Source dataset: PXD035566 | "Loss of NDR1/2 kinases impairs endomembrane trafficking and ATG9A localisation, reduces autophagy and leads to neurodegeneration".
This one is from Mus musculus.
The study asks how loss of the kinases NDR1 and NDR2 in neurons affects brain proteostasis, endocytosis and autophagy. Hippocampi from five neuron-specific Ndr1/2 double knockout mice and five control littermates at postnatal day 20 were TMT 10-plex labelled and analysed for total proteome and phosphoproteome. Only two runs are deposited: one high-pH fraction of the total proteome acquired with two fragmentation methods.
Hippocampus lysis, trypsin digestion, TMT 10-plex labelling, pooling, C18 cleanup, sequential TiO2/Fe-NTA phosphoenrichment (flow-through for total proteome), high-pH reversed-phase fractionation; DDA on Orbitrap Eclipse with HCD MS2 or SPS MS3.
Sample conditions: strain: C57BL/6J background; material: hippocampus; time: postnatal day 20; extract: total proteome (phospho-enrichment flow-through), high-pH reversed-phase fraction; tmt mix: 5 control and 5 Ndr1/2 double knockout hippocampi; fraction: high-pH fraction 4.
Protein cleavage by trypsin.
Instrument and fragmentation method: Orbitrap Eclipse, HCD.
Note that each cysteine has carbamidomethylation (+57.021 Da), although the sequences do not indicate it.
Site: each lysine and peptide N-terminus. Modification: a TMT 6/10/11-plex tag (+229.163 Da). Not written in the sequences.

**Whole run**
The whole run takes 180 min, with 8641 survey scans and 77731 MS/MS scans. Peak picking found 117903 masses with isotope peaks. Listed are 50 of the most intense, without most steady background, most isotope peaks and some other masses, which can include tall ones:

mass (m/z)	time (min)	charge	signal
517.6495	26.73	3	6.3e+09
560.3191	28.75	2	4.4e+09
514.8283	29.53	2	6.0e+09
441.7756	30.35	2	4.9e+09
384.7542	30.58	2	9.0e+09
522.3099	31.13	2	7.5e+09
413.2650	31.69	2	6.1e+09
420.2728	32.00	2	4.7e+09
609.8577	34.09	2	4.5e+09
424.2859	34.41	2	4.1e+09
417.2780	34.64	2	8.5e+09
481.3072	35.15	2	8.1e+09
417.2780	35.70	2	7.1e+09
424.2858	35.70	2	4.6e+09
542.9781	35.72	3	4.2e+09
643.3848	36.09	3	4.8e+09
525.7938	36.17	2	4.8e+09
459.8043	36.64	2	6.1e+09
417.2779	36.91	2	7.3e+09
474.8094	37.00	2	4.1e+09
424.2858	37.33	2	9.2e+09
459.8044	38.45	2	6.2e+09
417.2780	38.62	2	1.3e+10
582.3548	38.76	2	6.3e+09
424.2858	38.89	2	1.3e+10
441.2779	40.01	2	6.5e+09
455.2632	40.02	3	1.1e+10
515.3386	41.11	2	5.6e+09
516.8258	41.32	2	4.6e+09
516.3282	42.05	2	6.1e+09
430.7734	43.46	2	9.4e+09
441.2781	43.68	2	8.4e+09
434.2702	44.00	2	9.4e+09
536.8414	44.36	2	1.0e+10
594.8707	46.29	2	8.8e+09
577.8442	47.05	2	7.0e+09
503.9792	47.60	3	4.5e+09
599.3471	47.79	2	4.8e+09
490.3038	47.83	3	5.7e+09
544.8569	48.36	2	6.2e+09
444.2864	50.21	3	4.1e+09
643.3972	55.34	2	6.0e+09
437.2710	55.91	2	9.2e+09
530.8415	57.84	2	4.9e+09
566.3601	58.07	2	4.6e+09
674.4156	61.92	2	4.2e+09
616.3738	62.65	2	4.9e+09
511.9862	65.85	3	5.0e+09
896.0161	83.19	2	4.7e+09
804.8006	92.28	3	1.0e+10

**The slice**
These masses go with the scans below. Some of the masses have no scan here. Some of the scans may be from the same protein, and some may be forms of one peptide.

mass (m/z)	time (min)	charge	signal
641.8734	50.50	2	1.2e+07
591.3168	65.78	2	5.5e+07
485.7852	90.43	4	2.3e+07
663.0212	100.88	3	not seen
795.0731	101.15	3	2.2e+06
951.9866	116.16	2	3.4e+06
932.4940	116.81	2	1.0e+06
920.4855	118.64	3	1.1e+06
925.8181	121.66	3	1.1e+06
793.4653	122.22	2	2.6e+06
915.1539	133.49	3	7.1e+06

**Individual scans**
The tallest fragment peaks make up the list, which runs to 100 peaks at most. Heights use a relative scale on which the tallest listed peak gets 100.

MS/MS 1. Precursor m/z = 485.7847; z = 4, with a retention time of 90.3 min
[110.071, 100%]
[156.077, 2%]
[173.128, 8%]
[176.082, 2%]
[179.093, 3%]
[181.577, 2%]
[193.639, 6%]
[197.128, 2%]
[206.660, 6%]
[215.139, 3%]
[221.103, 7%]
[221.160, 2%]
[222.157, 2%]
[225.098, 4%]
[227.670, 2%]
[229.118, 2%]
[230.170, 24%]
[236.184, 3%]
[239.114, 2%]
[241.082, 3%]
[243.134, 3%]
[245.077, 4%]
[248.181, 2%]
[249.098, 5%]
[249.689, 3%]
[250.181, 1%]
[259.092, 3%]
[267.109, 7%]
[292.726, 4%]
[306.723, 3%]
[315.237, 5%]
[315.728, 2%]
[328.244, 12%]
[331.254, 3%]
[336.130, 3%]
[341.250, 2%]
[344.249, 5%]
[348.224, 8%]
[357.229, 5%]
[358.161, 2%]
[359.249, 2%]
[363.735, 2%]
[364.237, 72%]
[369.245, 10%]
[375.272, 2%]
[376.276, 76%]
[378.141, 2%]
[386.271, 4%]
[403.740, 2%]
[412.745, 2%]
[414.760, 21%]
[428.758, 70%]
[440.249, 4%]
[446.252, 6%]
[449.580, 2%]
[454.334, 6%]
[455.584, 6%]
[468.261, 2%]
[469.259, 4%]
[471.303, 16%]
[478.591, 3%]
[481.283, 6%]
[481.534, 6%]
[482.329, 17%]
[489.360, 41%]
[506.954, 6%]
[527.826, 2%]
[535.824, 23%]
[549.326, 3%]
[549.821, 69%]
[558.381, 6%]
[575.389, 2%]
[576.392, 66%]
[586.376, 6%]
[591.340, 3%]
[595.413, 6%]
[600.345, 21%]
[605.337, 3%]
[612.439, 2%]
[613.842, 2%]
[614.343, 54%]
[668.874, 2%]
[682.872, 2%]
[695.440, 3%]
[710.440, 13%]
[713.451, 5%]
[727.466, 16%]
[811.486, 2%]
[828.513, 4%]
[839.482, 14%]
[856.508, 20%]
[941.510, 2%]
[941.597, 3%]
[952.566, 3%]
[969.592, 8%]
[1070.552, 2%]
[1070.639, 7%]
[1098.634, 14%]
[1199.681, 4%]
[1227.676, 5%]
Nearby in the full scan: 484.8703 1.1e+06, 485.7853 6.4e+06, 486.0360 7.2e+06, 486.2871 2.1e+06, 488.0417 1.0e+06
Likeliest peptide: RILDEIEEHSIK - high, 99%
Source protein: Septin-2 (Septin2, P42208)
Fragment annotation:
110.071  imm(H)
376.276  y1
364.237  b4^2+
428.758  b5^2+
549.821  b7^2+
576.392  y3
614.343  b8^2+
489.360  y2
230.170  intact tag
856.508  b5
482.329  b2-NH3
727.466  b4
1098.634  b7
839.482  b5-NH3
710.440  b4-NH3
348.224  y4-H2O^2+
969.592  b6
267.109  EH internal
1070.639  a7
455.584  b9^3+
193.639  b1^2+
481.283  precursor-H2O^4+
481.534  precursor-NH3^4+
558.381  y3-H2O
595.413  b3-NH3
357.229  y4^2+
1227.676  b8
713.451  y4
249.098  EH-H2O internal
828.513  a5
225.098  HS internal
1199.681  a8
245.077  DE internal
386.271  b1
215.139  EI-CO internal
941.597  a6
306.723  b3^2+
952.566  b6-NH3
241.082  EE-H2O internal
605.337  b8-H2O^2+
259.092  EE internal
243.134  EI internal
695.440  y4-H2O
612.439  b3
412.745  y5-H2O^2+
359.249  y1-NH3
682.872  b9^2+
358.161  LDE internal
229.118  LD internal
239.114  EH-CO internal
250.181  b2^2+

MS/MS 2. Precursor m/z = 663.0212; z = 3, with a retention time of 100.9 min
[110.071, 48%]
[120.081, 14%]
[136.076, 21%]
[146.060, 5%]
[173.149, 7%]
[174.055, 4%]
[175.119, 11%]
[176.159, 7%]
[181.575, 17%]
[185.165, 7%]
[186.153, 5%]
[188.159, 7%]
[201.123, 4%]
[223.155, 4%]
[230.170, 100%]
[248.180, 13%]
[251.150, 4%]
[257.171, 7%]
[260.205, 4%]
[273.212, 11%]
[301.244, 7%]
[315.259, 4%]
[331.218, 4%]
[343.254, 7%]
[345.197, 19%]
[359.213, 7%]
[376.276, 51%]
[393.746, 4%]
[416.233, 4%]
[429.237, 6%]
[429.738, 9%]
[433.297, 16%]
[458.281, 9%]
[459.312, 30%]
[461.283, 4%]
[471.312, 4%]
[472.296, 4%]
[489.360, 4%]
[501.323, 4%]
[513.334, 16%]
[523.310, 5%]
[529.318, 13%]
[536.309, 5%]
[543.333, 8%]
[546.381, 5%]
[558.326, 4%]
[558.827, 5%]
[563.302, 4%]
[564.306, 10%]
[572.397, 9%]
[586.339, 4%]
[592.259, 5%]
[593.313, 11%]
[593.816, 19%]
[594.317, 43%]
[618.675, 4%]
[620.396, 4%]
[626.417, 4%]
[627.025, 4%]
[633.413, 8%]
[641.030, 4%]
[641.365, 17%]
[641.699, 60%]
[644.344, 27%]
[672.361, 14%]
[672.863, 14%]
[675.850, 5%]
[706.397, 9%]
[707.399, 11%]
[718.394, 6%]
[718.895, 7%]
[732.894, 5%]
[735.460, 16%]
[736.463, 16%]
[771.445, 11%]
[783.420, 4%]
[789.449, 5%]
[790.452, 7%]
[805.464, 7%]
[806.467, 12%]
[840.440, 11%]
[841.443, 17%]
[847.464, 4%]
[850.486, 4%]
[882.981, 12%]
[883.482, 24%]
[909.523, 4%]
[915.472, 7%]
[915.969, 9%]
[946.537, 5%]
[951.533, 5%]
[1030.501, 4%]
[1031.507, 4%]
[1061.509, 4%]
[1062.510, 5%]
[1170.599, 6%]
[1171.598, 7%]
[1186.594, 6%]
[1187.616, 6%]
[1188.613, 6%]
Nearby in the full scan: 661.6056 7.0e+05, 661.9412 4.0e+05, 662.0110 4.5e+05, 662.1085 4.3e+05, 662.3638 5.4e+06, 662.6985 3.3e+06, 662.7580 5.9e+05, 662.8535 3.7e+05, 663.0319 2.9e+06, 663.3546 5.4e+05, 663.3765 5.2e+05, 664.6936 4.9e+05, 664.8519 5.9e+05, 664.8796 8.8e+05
Likeliest peptide: EGLDYRDFESLGK - high, 99%
Source protein: Calsyntenin-3 (Clstn3, Q99JH7)
Fragment annotation:
230.170  intact tag
376.276  y1
644.344  b4
136.076  imm(Y)
433.297  y2
120.081  imm(F)
672.863  y9^2+ iso1
672.361  y9^2+
529.318  b3
633.413  y4
359.213  b1
1062.510  b7-NH3 iso1
546.381  y3
331.218  a1
1061.509  b7-NH3
416.233  b2
909.523  y6
501.323  a3

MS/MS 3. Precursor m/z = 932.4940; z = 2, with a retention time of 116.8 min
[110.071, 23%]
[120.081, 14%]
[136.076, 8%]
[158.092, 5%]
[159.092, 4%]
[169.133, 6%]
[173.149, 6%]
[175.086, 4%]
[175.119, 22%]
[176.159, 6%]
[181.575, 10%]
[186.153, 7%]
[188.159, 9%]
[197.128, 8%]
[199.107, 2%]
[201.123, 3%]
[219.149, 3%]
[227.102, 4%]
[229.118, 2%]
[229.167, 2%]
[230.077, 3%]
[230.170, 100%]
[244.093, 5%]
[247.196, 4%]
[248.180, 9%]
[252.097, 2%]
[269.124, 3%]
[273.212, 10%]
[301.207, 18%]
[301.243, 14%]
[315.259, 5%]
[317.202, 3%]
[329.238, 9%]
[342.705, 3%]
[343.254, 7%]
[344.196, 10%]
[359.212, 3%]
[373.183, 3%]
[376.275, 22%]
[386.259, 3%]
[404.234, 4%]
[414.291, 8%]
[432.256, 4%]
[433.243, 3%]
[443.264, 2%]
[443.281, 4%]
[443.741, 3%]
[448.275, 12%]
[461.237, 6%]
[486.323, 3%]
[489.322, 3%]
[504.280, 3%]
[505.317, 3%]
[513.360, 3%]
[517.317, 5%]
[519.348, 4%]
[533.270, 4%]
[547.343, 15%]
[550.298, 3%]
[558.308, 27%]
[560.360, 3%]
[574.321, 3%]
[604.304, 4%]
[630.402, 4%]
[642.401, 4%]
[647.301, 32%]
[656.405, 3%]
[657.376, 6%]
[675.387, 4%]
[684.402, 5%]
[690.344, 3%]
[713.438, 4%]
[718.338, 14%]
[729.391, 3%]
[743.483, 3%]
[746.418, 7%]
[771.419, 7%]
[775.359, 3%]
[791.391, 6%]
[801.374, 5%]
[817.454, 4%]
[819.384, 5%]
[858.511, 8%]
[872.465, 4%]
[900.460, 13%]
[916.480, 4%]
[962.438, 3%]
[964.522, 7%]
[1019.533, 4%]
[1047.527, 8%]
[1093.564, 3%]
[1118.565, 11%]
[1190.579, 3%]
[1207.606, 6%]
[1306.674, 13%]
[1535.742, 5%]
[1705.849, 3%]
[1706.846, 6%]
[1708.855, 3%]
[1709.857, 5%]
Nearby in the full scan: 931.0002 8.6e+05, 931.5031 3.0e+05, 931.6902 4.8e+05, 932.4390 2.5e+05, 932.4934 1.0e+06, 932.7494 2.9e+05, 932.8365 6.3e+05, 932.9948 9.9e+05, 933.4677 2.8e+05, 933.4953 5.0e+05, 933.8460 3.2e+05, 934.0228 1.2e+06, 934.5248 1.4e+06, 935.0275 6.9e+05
Likeliest peptide: VNDVNEFAPVFVER - high, 99%
Source protein: Calsyntenin-3 (Clstn3, Q99JH7)
Fragment annotation:
230.170  intact tag
558.308  b3
175.119  y1
301.243  a1
120.081  imm(F)
900.460  b6
1306.674  y11
1118.565  b8
344.196  PVF internal
329.238  b1
1047.527  b7
771.419  b5
964.522  y8
746.418  y6
1207.606  y10
657.376  b4
1535.742  y13
158.092  y1-NH3
604.304  y10^2+
1019.533  a7
817.454  y7
443.281  b2
533.270  y4-NH3
872.465  a6
729.391  y6-NH3
550.298  y4
1093.564  y9
1190.579  y10-NH3
443.264  PVFV internal

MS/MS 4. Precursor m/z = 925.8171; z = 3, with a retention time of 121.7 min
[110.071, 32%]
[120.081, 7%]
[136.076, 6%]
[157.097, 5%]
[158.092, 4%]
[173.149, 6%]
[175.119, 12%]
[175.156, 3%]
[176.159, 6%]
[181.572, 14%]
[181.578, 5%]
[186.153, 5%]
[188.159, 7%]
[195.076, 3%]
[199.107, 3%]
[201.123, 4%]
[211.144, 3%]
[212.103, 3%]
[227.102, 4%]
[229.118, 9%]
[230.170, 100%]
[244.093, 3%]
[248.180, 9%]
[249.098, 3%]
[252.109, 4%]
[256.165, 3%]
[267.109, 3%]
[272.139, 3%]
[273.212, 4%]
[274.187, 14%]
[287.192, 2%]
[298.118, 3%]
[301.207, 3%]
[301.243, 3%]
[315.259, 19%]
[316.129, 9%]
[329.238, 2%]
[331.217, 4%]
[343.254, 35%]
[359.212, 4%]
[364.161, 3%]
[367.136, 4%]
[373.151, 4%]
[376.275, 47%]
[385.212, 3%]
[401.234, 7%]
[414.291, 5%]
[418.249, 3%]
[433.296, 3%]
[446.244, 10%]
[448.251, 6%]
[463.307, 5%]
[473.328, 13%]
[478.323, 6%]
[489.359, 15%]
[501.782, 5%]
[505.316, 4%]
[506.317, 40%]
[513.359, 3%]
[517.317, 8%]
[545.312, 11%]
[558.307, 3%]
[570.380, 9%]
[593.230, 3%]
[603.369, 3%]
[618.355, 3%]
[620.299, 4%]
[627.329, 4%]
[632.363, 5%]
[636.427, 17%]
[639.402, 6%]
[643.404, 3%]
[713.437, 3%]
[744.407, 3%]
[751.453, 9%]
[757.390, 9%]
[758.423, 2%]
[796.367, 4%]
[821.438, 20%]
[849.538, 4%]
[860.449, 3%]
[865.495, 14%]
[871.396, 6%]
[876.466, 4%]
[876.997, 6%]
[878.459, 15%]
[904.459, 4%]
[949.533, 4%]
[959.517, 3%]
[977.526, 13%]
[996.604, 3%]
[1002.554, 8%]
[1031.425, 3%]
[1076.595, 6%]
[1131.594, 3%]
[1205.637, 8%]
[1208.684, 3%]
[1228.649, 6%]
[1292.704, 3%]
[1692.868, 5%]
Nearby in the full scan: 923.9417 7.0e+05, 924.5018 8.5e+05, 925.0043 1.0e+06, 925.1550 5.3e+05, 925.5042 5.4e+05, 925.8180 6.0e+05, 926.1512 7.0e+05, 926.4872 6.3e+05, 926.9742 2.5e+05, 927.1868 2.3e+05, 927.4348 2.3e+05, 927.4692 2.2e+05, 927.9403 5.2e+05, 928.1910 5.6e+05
Likeliest peptide: LYPW(diox)GVVEVENPEHNDFLK - fairly high, 90%
Source protein: Septin-2 (Septin2, P42208)
Fragment annotation:
230.170  intact tag
376.275  y1
506.317  b2
343.254  b1
110.071  imm(H)
821.438  b4
315.259  a1
636.427  y3
489.359  y2
878.459  b5
865.495  y5
977.526  b6
316.129  PW(diox) internal
229.118  VE internal
751.453  y4
1002.554  y6
1205.637  b8
120.081  imm(F)
478.323  a2
136.076  imm(Y)
1076.595  b7
1228.649  y8
501.782  y6^2+
157.097  GV internal
201.123  VE-CO internal
367.136  HND internal
373.151  PW(diox)G internal
949.533  a6
252.109  HN internal
227.102  PE internal
267.109  EH internal
860.449  b5-H2O
256.165  GVV internal
364.161  PEH internal
593.230  PEHND internal
249.098  EH-H2O internal
212.103  NP internal
959.517  b6-H2O
199.107  PE-CO internal
1131.594  y7
603.369  b3
244.093  EN internal

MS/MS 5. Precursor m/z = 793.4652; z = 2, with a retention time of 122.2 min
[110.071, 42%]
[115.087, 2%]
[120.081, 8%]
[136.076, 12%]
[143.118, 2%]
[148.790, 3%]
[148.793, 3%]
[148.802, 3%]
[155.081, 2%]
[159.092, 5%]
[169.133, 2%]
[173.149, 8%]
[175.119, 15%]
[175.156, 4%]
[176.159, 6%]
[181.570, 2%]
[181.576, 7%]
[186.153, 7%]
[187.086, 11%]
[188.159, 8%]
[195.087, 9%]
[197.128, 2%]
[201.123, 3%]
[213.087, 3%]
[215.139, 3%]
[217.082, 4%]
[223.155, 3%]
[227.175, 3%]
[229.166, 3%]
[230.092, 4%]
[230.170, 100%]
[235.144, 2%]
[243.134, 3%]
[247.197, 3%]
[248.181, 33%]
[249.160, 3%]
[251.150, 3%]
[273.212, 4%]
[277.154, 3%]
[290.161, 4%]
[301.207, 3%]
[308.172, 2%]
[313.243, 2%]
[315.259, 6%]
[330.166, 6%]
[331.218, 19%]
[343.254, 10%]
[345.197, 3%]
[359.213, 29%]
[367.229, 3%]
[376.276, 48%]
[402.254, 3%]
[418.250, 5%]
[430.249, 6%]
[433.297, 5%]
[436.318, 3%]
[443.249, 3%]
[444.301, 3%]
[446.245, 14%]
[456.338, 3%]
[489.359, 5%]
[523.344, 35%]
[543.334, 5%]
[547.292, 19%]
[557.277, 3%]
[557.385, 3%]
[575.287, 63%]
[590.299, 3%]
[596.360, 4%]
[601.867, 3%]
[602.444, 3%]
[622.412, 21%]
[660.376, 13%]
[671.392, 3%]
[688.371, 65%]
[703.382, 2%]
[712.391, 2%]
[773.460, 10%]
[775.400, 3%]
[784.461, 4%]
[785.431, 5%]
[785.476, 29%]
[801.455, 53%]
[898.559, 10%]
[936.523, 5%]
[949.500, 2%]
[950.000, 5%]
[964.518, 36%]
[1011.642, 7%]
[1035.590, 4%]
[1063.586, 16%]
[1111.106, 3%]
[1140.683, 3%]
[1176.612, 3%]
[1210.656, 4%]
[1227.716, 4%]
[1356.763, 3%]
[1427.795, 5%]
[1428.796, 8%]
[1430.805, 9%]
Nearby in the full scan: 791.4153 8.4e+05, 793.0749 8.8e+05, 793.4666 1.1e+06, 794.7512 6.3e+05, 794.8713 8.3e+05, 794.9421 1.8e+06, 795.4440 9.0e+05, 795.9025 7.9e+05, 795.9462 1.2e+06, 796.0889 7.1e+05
Likeliest peptide: ESELIYVFK - high, 99%
Source protein: MICAL-like protein 1 (Micall1, Q8BGT6)
Fragment annotation:
230.170  intact tag
688.371  b4
575.287  b3
801.455  b5
376.276  y1
964.518  b6
523.344  y2
359.213  b1
785.476  y4
622.412  y3
331.218  a1
547.292  a3
1063.586  b7
446.245  b2
660.376  a4
136.076  imm(Y)
773.460  a5
898.559  y5
120.081  imm(F)
1011.642  y6
330.166  SEL internal
936.523  a6
418.250  a2
1227.716  y8
784.461  precursor-H2O^2+
217.082  SE internal
1210.656  b8
1035.590  a7
557.277  b3-H2O
443.249  SELI internal
277.154  IY internal
227.175  LI internal
243.134  EL internal
215.139  EL-CO internal
1140.683  y7
249.160  IY-CO internal

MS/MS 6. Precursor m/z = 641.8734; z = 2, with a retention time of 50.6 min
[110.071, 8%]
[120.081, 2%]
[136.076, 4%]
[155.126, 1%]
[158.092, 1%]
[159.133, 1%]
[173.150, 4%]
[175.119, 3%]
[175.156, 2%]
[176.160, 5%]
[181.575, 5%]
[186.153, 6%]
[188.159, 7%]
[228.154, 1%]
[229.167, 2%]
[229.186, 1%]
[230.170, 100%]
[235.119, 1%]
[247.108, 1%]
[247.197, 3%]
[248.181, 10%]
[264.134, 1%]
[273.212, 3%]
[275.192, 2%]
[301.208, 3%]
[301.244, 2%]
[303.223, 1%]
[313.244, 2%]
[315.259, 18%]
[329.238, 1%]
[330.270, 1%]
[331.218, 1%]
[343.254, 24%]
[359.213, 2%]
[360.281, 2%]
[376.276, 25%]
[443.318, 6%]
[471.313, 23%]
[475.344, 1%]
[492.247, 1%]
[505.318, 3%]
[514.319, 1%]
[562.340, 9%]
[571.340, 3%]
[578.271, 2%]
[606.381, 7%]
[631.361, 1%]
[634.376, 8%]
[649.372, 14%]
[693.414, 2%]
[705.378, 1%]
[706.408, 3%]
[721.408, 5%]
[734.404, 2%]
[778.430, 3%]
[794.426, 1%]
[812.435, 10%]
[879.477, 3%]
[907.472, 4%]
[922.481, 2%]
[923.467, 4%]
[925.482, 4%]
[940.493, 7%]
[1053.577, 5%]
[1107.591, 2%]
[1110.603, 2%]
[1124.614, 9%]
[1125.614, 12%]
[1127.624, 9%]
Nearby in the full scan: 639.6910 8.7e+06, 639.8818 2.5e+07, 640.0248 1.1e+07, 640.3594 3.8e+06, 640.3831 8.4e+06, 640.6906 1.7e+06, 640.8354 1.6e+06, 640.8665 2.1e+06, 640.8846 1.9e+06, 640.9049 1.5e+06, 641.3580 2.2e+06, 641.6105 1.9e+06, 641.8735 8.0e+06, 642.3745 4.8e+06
Likeliest peptide: LQYSGEK - high, 99%
Source protein: Calsyntenin-3 (Clstn3, Q99JH7)
Fragment annotation:
230.170  intact tag
376.276  y1
343.254  b1
471.313  b2
315.259  a1
649.372  y4
812.435  y5
562.340  y3
634.376  b3
606.381  a3
940.493  y6
443.318  a2
721.408  b4
923.467  y6-NH3
907.472  b6
136.076  imm(Y)
505.318  y2
879.477  a6
778.430  b5
922.481  y6-H2O
693.414  a4
631.361  y4-H2O
794.426  y5-H2O

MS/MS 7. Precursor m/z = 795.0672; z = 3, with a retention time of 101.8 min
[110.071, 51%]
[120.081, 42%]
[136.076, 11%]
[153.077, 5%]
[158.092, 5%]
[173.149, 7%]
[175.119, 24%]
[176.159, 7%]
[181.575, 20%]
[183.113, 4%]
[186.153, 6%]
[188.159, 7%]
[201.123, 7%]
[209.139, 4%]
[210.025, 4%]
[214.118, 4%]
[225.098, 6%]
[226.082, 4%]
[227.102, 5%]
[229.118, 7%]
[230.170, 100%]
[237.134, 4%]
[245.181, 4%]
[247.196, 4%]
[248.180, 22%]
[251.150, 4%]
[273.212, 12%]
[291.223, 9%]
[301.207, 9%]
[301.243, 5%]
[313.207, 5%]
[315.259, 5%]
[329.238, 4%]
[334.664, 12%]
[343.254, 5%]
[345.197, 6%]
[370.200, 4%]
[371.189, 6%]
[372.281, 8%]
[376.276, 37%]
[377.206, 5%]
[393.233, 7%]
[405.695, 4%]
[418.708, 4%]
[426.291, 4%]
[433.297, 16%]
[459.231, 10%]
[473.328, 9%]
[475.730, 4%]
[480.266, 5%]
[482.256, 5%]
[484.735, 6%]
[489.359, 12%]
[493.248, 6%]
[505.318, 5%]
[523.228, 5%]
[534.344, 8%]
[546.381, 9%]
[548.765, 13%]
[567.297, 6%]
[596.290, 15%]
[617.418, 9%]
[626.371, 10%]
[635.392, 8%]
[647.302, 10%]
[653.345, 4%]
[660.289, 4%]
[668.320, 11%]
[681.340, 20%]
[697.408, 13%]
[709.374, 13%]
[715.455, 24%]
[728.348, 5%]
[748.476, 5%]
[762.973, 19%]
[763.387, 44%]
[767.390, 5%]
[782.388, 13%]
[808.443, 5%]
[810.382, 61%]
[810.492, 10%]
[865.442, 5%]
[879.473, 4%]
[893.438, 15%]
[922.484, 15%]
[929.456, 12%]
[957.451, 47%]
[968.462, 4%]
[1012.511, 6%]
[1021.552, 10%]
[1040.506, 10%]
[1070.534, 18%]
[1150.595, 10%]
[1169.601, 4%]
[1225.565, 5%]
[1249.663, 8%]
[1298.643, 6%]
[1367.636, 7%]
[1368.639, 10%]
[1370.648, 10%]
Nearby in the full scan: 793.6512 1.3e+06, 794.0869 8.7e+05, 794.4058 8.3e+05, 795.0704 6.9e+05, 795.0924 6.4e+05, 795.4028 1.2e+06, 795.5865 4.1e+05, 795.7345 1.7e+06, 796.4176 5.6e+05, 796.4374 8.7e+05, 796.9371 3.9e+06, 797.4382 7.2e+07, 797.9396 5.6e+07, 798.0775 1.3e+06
Likeliest peptide: YSSNEFIVEVNVLHSM(ox)NR - high, 99%
Source protein: Calsyntenin-3 (Clstn3, Q99JH7)
Fragment annotation:
230.170  intact tag
810.382  b5
110.071  imm(H)
957.451  b6
120.081  imm(F)
175.119  y1
681.340  b4
1070.534  b7
922.484  y8-CH4SO
596.290  y5-CH4SO
782.388  a5
709.374  y6-CH4SO
929.456  a6
136.076  imm(Y)
1150.595  y10-CH4SO
459.231  y4-CH4SO
1021.552  y9-CH4SO
1249.663  y11-CH4SO
393.233  b1
484.735  y8-H2O^2+
1298.643  b9
567.297  b3
480.266  b2
523.228  y4
158.092  y1-NH3
808.443  y7-CH4SO
653.345  a4
1169.601  b8
660.289  y5

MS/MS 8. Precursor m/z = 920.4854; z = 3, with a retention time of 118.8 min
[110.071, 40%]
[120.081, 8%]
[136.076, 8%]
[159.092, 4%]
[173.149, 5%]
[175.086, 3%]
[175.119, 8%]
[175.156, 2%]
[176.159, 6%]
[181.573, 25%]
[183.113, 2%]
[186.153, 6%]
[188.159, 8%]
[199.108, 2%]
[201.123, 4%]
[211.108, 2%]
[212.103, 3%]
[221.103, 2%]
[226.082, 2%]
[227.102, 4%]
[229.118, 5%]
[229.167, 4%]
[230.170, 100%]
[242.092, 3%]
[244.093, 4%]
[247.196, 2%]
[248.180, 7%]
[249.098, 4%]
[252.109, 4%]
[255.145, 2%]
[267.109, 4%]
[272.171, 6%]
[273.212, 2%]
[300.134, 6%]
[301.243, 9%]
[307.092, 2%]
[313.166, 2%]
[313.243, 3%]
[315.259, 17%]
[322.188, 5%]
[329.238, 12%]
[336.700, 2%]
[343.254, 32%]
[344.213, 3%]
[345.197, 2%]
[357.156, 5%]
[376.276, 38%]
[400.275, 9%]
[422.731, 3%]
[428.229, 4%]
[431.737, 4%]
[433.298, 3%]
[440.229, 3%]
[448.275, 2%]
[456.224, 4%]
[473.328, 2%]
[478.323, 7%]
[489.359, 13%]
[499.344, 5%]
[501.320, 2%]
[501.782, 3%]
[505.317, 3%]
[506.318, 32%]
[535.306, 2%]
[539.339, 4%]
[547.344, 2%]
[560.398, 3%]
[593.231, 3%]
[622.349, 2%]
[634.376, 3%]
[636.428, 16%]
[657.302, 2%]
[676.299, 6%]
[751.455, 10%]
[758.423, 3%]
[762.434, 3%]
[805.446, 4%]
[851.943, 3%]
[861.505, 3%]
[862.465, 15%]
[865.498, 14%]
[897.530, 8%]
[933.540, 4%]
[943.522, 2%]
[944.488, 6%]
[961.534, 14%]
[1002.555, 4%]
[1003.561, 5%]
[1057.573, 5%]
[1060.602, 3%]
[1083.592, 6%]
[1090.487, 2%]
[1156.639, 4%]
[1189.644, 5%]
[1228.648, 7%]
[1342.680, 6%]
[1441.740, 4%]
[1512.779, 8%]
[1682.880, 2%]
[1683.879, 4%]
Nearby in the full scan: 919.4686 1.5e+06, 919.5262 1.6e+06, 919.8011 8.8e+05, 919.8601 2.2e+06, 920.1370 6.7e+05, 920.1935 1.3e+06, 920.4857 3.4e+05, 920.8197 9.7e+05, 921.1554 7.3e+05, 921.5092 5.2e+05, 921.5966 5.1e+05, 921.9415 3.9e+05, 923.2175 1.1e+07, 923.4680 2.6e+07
Against scan 4, this peptide measures about 16.00 Da lighter. The peaks in common include scan 4's y1, y2, y3, y4, y5, y6, y6^2+ and y8. Moved by the same mass: that scan's b4 to 805.446, b5 to 862.465, b6 to 961.534, b7 to 1060.602, b8 to 1189.644.
Likeliest peptide: LYPW(ox)GVVEVENPEHNDFLK - medium, 70% / LYP(ox)WGVVEVENPEHNDFLK - very low, 5% / anything else - very low, 25%
The fragments leave the site open.
Source protein: Septin-2 (Septin2, P42208), if the peptide is right
Fragment annotation for the leading candidate:
230.170  intact tag
110.071  imm(H)
376.276  y1
343.254  b1
506.318  b2
315.259  a1
636.428  y3
862.465  b5
865.498  y5
961.534  b6
489.359  y2
751.455  y4
120.081  imm(F)
136.076  imm(Y)
478.323  a2
1228.648  y8
300.134  PW(ox) internal
1189.644  b8
229.118  VE internal
357.156  PW(ox)G internal
1003.561  y6 iso1
1002.555  y6
244.093  EN internal
201.123  VE-CO internal
249.098  EH-H2O internal
456.224  PW(ox)GV internal
159.092  imm(W)
252.109  HN internal
227.102  PE internal
933.540  a6
805.446  b4
267.109  EH internal
501.782  y6^2+
1060.602  b7
593.231  PEHND internal
212.103  NP internal
199.108  PE-CO internal
211.108  VE-H2O internal
943.522  b6-H2O
226.082  EN-H2O internal

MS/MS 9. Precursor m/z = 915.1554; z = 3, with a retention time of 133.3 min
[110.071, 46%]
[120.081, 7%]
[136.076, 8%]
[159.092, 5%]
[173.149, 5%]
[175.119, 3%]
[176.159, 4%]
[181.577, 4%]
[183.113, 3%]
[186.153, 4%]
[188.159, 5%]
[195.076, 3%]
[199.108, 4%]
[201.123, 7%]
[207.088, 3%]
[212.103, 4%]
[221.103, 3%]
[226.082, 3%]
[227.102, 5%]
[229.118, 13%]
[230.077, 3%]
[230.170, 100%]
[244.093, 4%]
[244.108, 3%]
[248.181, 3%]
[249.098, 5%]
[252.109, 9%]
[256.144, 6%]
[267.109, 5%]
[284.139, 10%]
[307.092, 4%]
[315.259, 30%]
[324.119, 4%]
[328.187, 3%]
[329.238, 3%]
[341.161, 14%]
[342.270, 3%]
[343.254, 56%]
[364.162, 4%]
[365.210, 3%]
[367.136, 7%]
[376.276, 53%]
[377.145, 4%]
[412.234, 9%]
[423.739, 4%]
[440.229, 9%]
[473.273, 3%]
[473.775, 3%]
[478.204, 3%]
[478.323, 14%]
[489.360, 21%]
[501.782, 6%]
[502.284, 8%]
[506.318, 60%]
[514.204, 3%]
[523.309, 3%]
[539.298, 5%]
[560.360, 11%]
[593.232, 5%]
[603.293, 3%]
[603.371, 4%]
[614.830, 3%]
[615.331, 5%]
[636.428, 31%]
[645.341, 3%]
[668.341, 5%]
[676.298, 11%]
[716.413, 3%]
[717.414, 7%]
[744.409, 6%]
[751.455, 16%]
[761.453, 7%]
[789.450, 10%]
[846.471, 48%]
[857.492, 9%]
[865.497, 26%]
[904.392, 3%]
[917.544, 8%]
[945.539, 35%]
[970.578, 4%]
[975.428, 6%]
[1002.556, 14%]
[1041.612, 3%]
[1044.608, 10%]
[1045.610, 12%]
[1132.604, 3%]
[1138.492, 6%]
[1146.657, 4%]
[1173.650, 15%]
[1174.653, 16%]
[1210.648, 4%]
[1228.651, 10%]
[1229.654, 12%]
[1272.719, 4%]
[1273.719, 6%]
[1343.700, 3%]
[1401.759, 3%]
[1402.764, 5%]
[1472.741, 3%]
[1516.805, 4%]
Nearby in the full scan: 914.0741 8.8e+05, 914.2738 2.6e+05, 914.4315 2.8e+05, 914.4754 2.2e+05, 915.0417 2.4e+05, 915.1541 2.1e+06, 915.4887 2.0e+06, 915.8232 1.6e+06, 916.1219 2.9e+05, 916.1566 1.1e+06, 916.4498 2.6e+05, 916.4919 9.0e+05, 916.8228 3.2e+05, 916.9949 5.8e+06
Against scan 4, the neutral mass is about 31.99 Da lighter. Recurring here: that scan's y1, y2, y3, y4, y5, y6, y6^2+ and y8. Moved by the same mass: scan 4's b4 to 789.450, b5 to 846.471, b6 to 945.539, b7 to 1044.608, b8 to 1173.650.
Likeliest peptide: LYPWGVVEVENPEHNDFLK - high, 99%
Source protein: Septin-2 (Septin2, P42208)
Fragment annotation:
230.170  intact tag
506.318  b2
343.254  b1
376.276  y1
846.471  b5
110.071  imm(H)
945.539  b6
636.428  y3
315.259  a1
865.497  y5
489.360  y2
1174.653  b8 iso1
751.455  y4
1173.650  b8
1002.556  y6
478.323  a2
341.161  PWG internal
229.118  VE internal
1229.654  y8 iso1
1045.610  b7 iso1
1044.608  b7
1228.651  y8
284.139  PW internal
789.450  b4
440.229  PWGV internal
252.109  HN internal
917.544  a6
136.076  imm(Y)
367.136  HND internal
201.123  VE-CO internal
120.081  imm(F)
761.453  a4
256.144  PW-CO internal
1273.719  b9 iso1
501.782  y6^2+
668.341  PWGVVE internal
159.092  imm(W)
249.098  EH-H2O internal
267.109  EH internal
593.232  PEHND internal
227.102  PE internal
539.298  PWGVV internal
1272.719  b9
603.371  b3
199.108  PE-CO internal
212.103  NP internal
244.093  EN internal
364.162  PEH internal
377.145  NDF internal
1210.648  y8-H2O
614.830  y8^2+
244.108  WG internal
328.187  VVE internal
1401.759  b10
230.077  ND internal
226.082  EN-H2O internal
514.204  HNDF internal
478.204  NPEH internal

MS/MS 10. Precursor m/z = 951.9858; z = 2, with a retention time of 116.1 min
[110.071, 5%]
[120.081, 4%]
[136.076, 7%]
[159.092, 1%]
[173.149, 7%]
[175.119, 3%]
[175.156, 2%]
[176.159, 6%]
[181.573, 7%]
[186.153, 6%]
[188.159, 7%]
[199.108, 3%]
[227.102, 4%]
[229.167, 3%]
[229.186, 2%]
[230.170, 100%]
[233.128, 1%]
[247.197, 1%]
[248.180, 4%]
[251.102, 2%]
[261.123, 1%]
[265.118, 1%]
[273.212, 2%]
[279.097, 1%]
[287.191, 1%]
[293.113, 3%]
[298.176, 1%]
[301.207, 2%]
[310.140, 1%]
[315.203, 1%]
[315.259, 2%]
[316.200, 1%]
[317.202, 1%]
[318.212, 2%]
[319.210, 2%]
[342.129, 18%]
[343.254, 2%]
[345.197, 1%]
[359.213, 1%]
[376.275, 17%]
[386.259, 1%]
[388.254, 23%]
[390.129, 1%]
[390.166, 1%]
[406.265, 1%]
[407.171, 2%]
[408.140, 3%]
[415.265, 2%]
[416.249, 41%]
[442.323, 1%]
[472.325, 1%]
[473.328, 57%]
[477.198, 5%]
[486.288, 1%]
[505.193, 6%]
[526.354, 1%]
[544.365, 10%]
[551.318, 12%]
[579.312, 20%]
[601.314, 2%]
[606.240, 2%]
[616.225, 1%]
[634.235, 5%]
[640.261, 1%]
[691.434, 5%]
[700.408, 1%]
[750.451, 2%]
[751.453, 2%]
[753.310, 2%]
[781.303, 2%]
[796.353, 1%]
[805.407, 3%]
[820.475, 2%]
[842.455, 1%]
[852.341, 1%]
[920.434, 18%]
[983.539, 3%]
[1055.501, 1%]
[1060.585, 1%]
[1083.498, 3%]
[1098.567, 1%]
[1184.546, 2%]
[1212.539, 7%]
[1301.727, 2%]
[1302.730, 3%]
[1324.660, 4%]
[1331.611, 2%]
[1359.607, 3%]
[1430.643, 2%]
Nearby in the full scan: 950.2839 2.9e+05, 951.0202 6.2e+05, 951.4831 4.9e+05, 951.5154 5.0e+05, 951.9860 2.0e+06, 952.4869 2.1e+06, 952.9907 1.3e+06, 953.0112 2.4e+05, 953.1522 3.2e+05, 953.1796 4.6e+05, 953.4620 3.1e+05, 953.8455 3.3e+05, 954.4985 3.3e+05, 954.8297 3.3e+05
Likeliest peptide: WYPEDYEFAPK - high, 99%
Source protein: Oligoribonuclease, mitochondrial (Rexo2, Q9D8S4)
Fragment annotation:
230.170  intact tag
473.328  y2
416.249  b1
388.254  a1
579.312  b2
342.129  PED internal
920.434  b5
376.275  y1
551.318  a2
544.365  y3
1212.539  b7
136.076  imm(Y)
505.193  YPED internal
634.235  PEDYE internal
691.434  y4
120.081  imm(F)
1324.660  y9
227.102  PE internal
1359.607  b8
199.108  PE-CO internal
1083.498  b6
983.539  y6
805.407  b4
293.113  YE internal
408.140  EDY internal
1184.546  a7
1331.611  a8
1430.643  b9
820.475  y5
251.102  DY-CO internal
781.303  PEDYEF internal
279.097  DY internal
233.128  YP-CO internal
159.092  imm(W)
1098.567  y7
1055.501  a6
390.129  EDY-H2O internal
261.123  YP internal
265.118  YE-CO internal
390.166  YPE internal
526.354  y3-H2O

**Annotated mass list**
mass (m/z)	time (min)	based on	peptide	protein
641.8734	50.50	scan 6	LQYSGEK	Clstn3
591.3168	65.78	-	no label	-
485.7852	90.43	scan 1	RILDEIEEHSIK	Septin2
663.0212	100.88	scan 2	EGLDYRDFESLGK	Clstn3
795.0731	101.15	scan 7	YSSNEFIVEVNVLHSM(ox)NR	Clstn3
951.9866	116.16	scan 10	WYPEDYEFAPK	Rexo2
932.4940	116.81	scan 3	VNDVNEFAPVFVER	Clstn3
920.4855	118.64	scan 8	LYPW(ox)GVVEVENPEHNDFLK (uncertain)	Septin2, if the peptide is right
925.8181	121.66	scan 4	LYPW(diox)GVVEVENPEHNDFLK	Septin2
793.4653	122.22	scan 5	ESELIYVFK	Micall1
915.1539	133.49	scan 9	LYPWGVVEVENPEHNDFLK	Septin2

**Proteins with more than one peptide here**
- Scans 1, 4 and 9: 2 peptides of Septin-2 (Septin2, P42208). These scans cover residues 198-209 and 257-275 of its 361 residues. Scan 8 may belong here too.
- Scans 2, 3, 6 and 7: 4 peptides of Calsyntenin-3 (Clstn3, Q99JH7). These scans cover residues 135-148, 206-212, 551-563 and 789-806 of its 956 residues.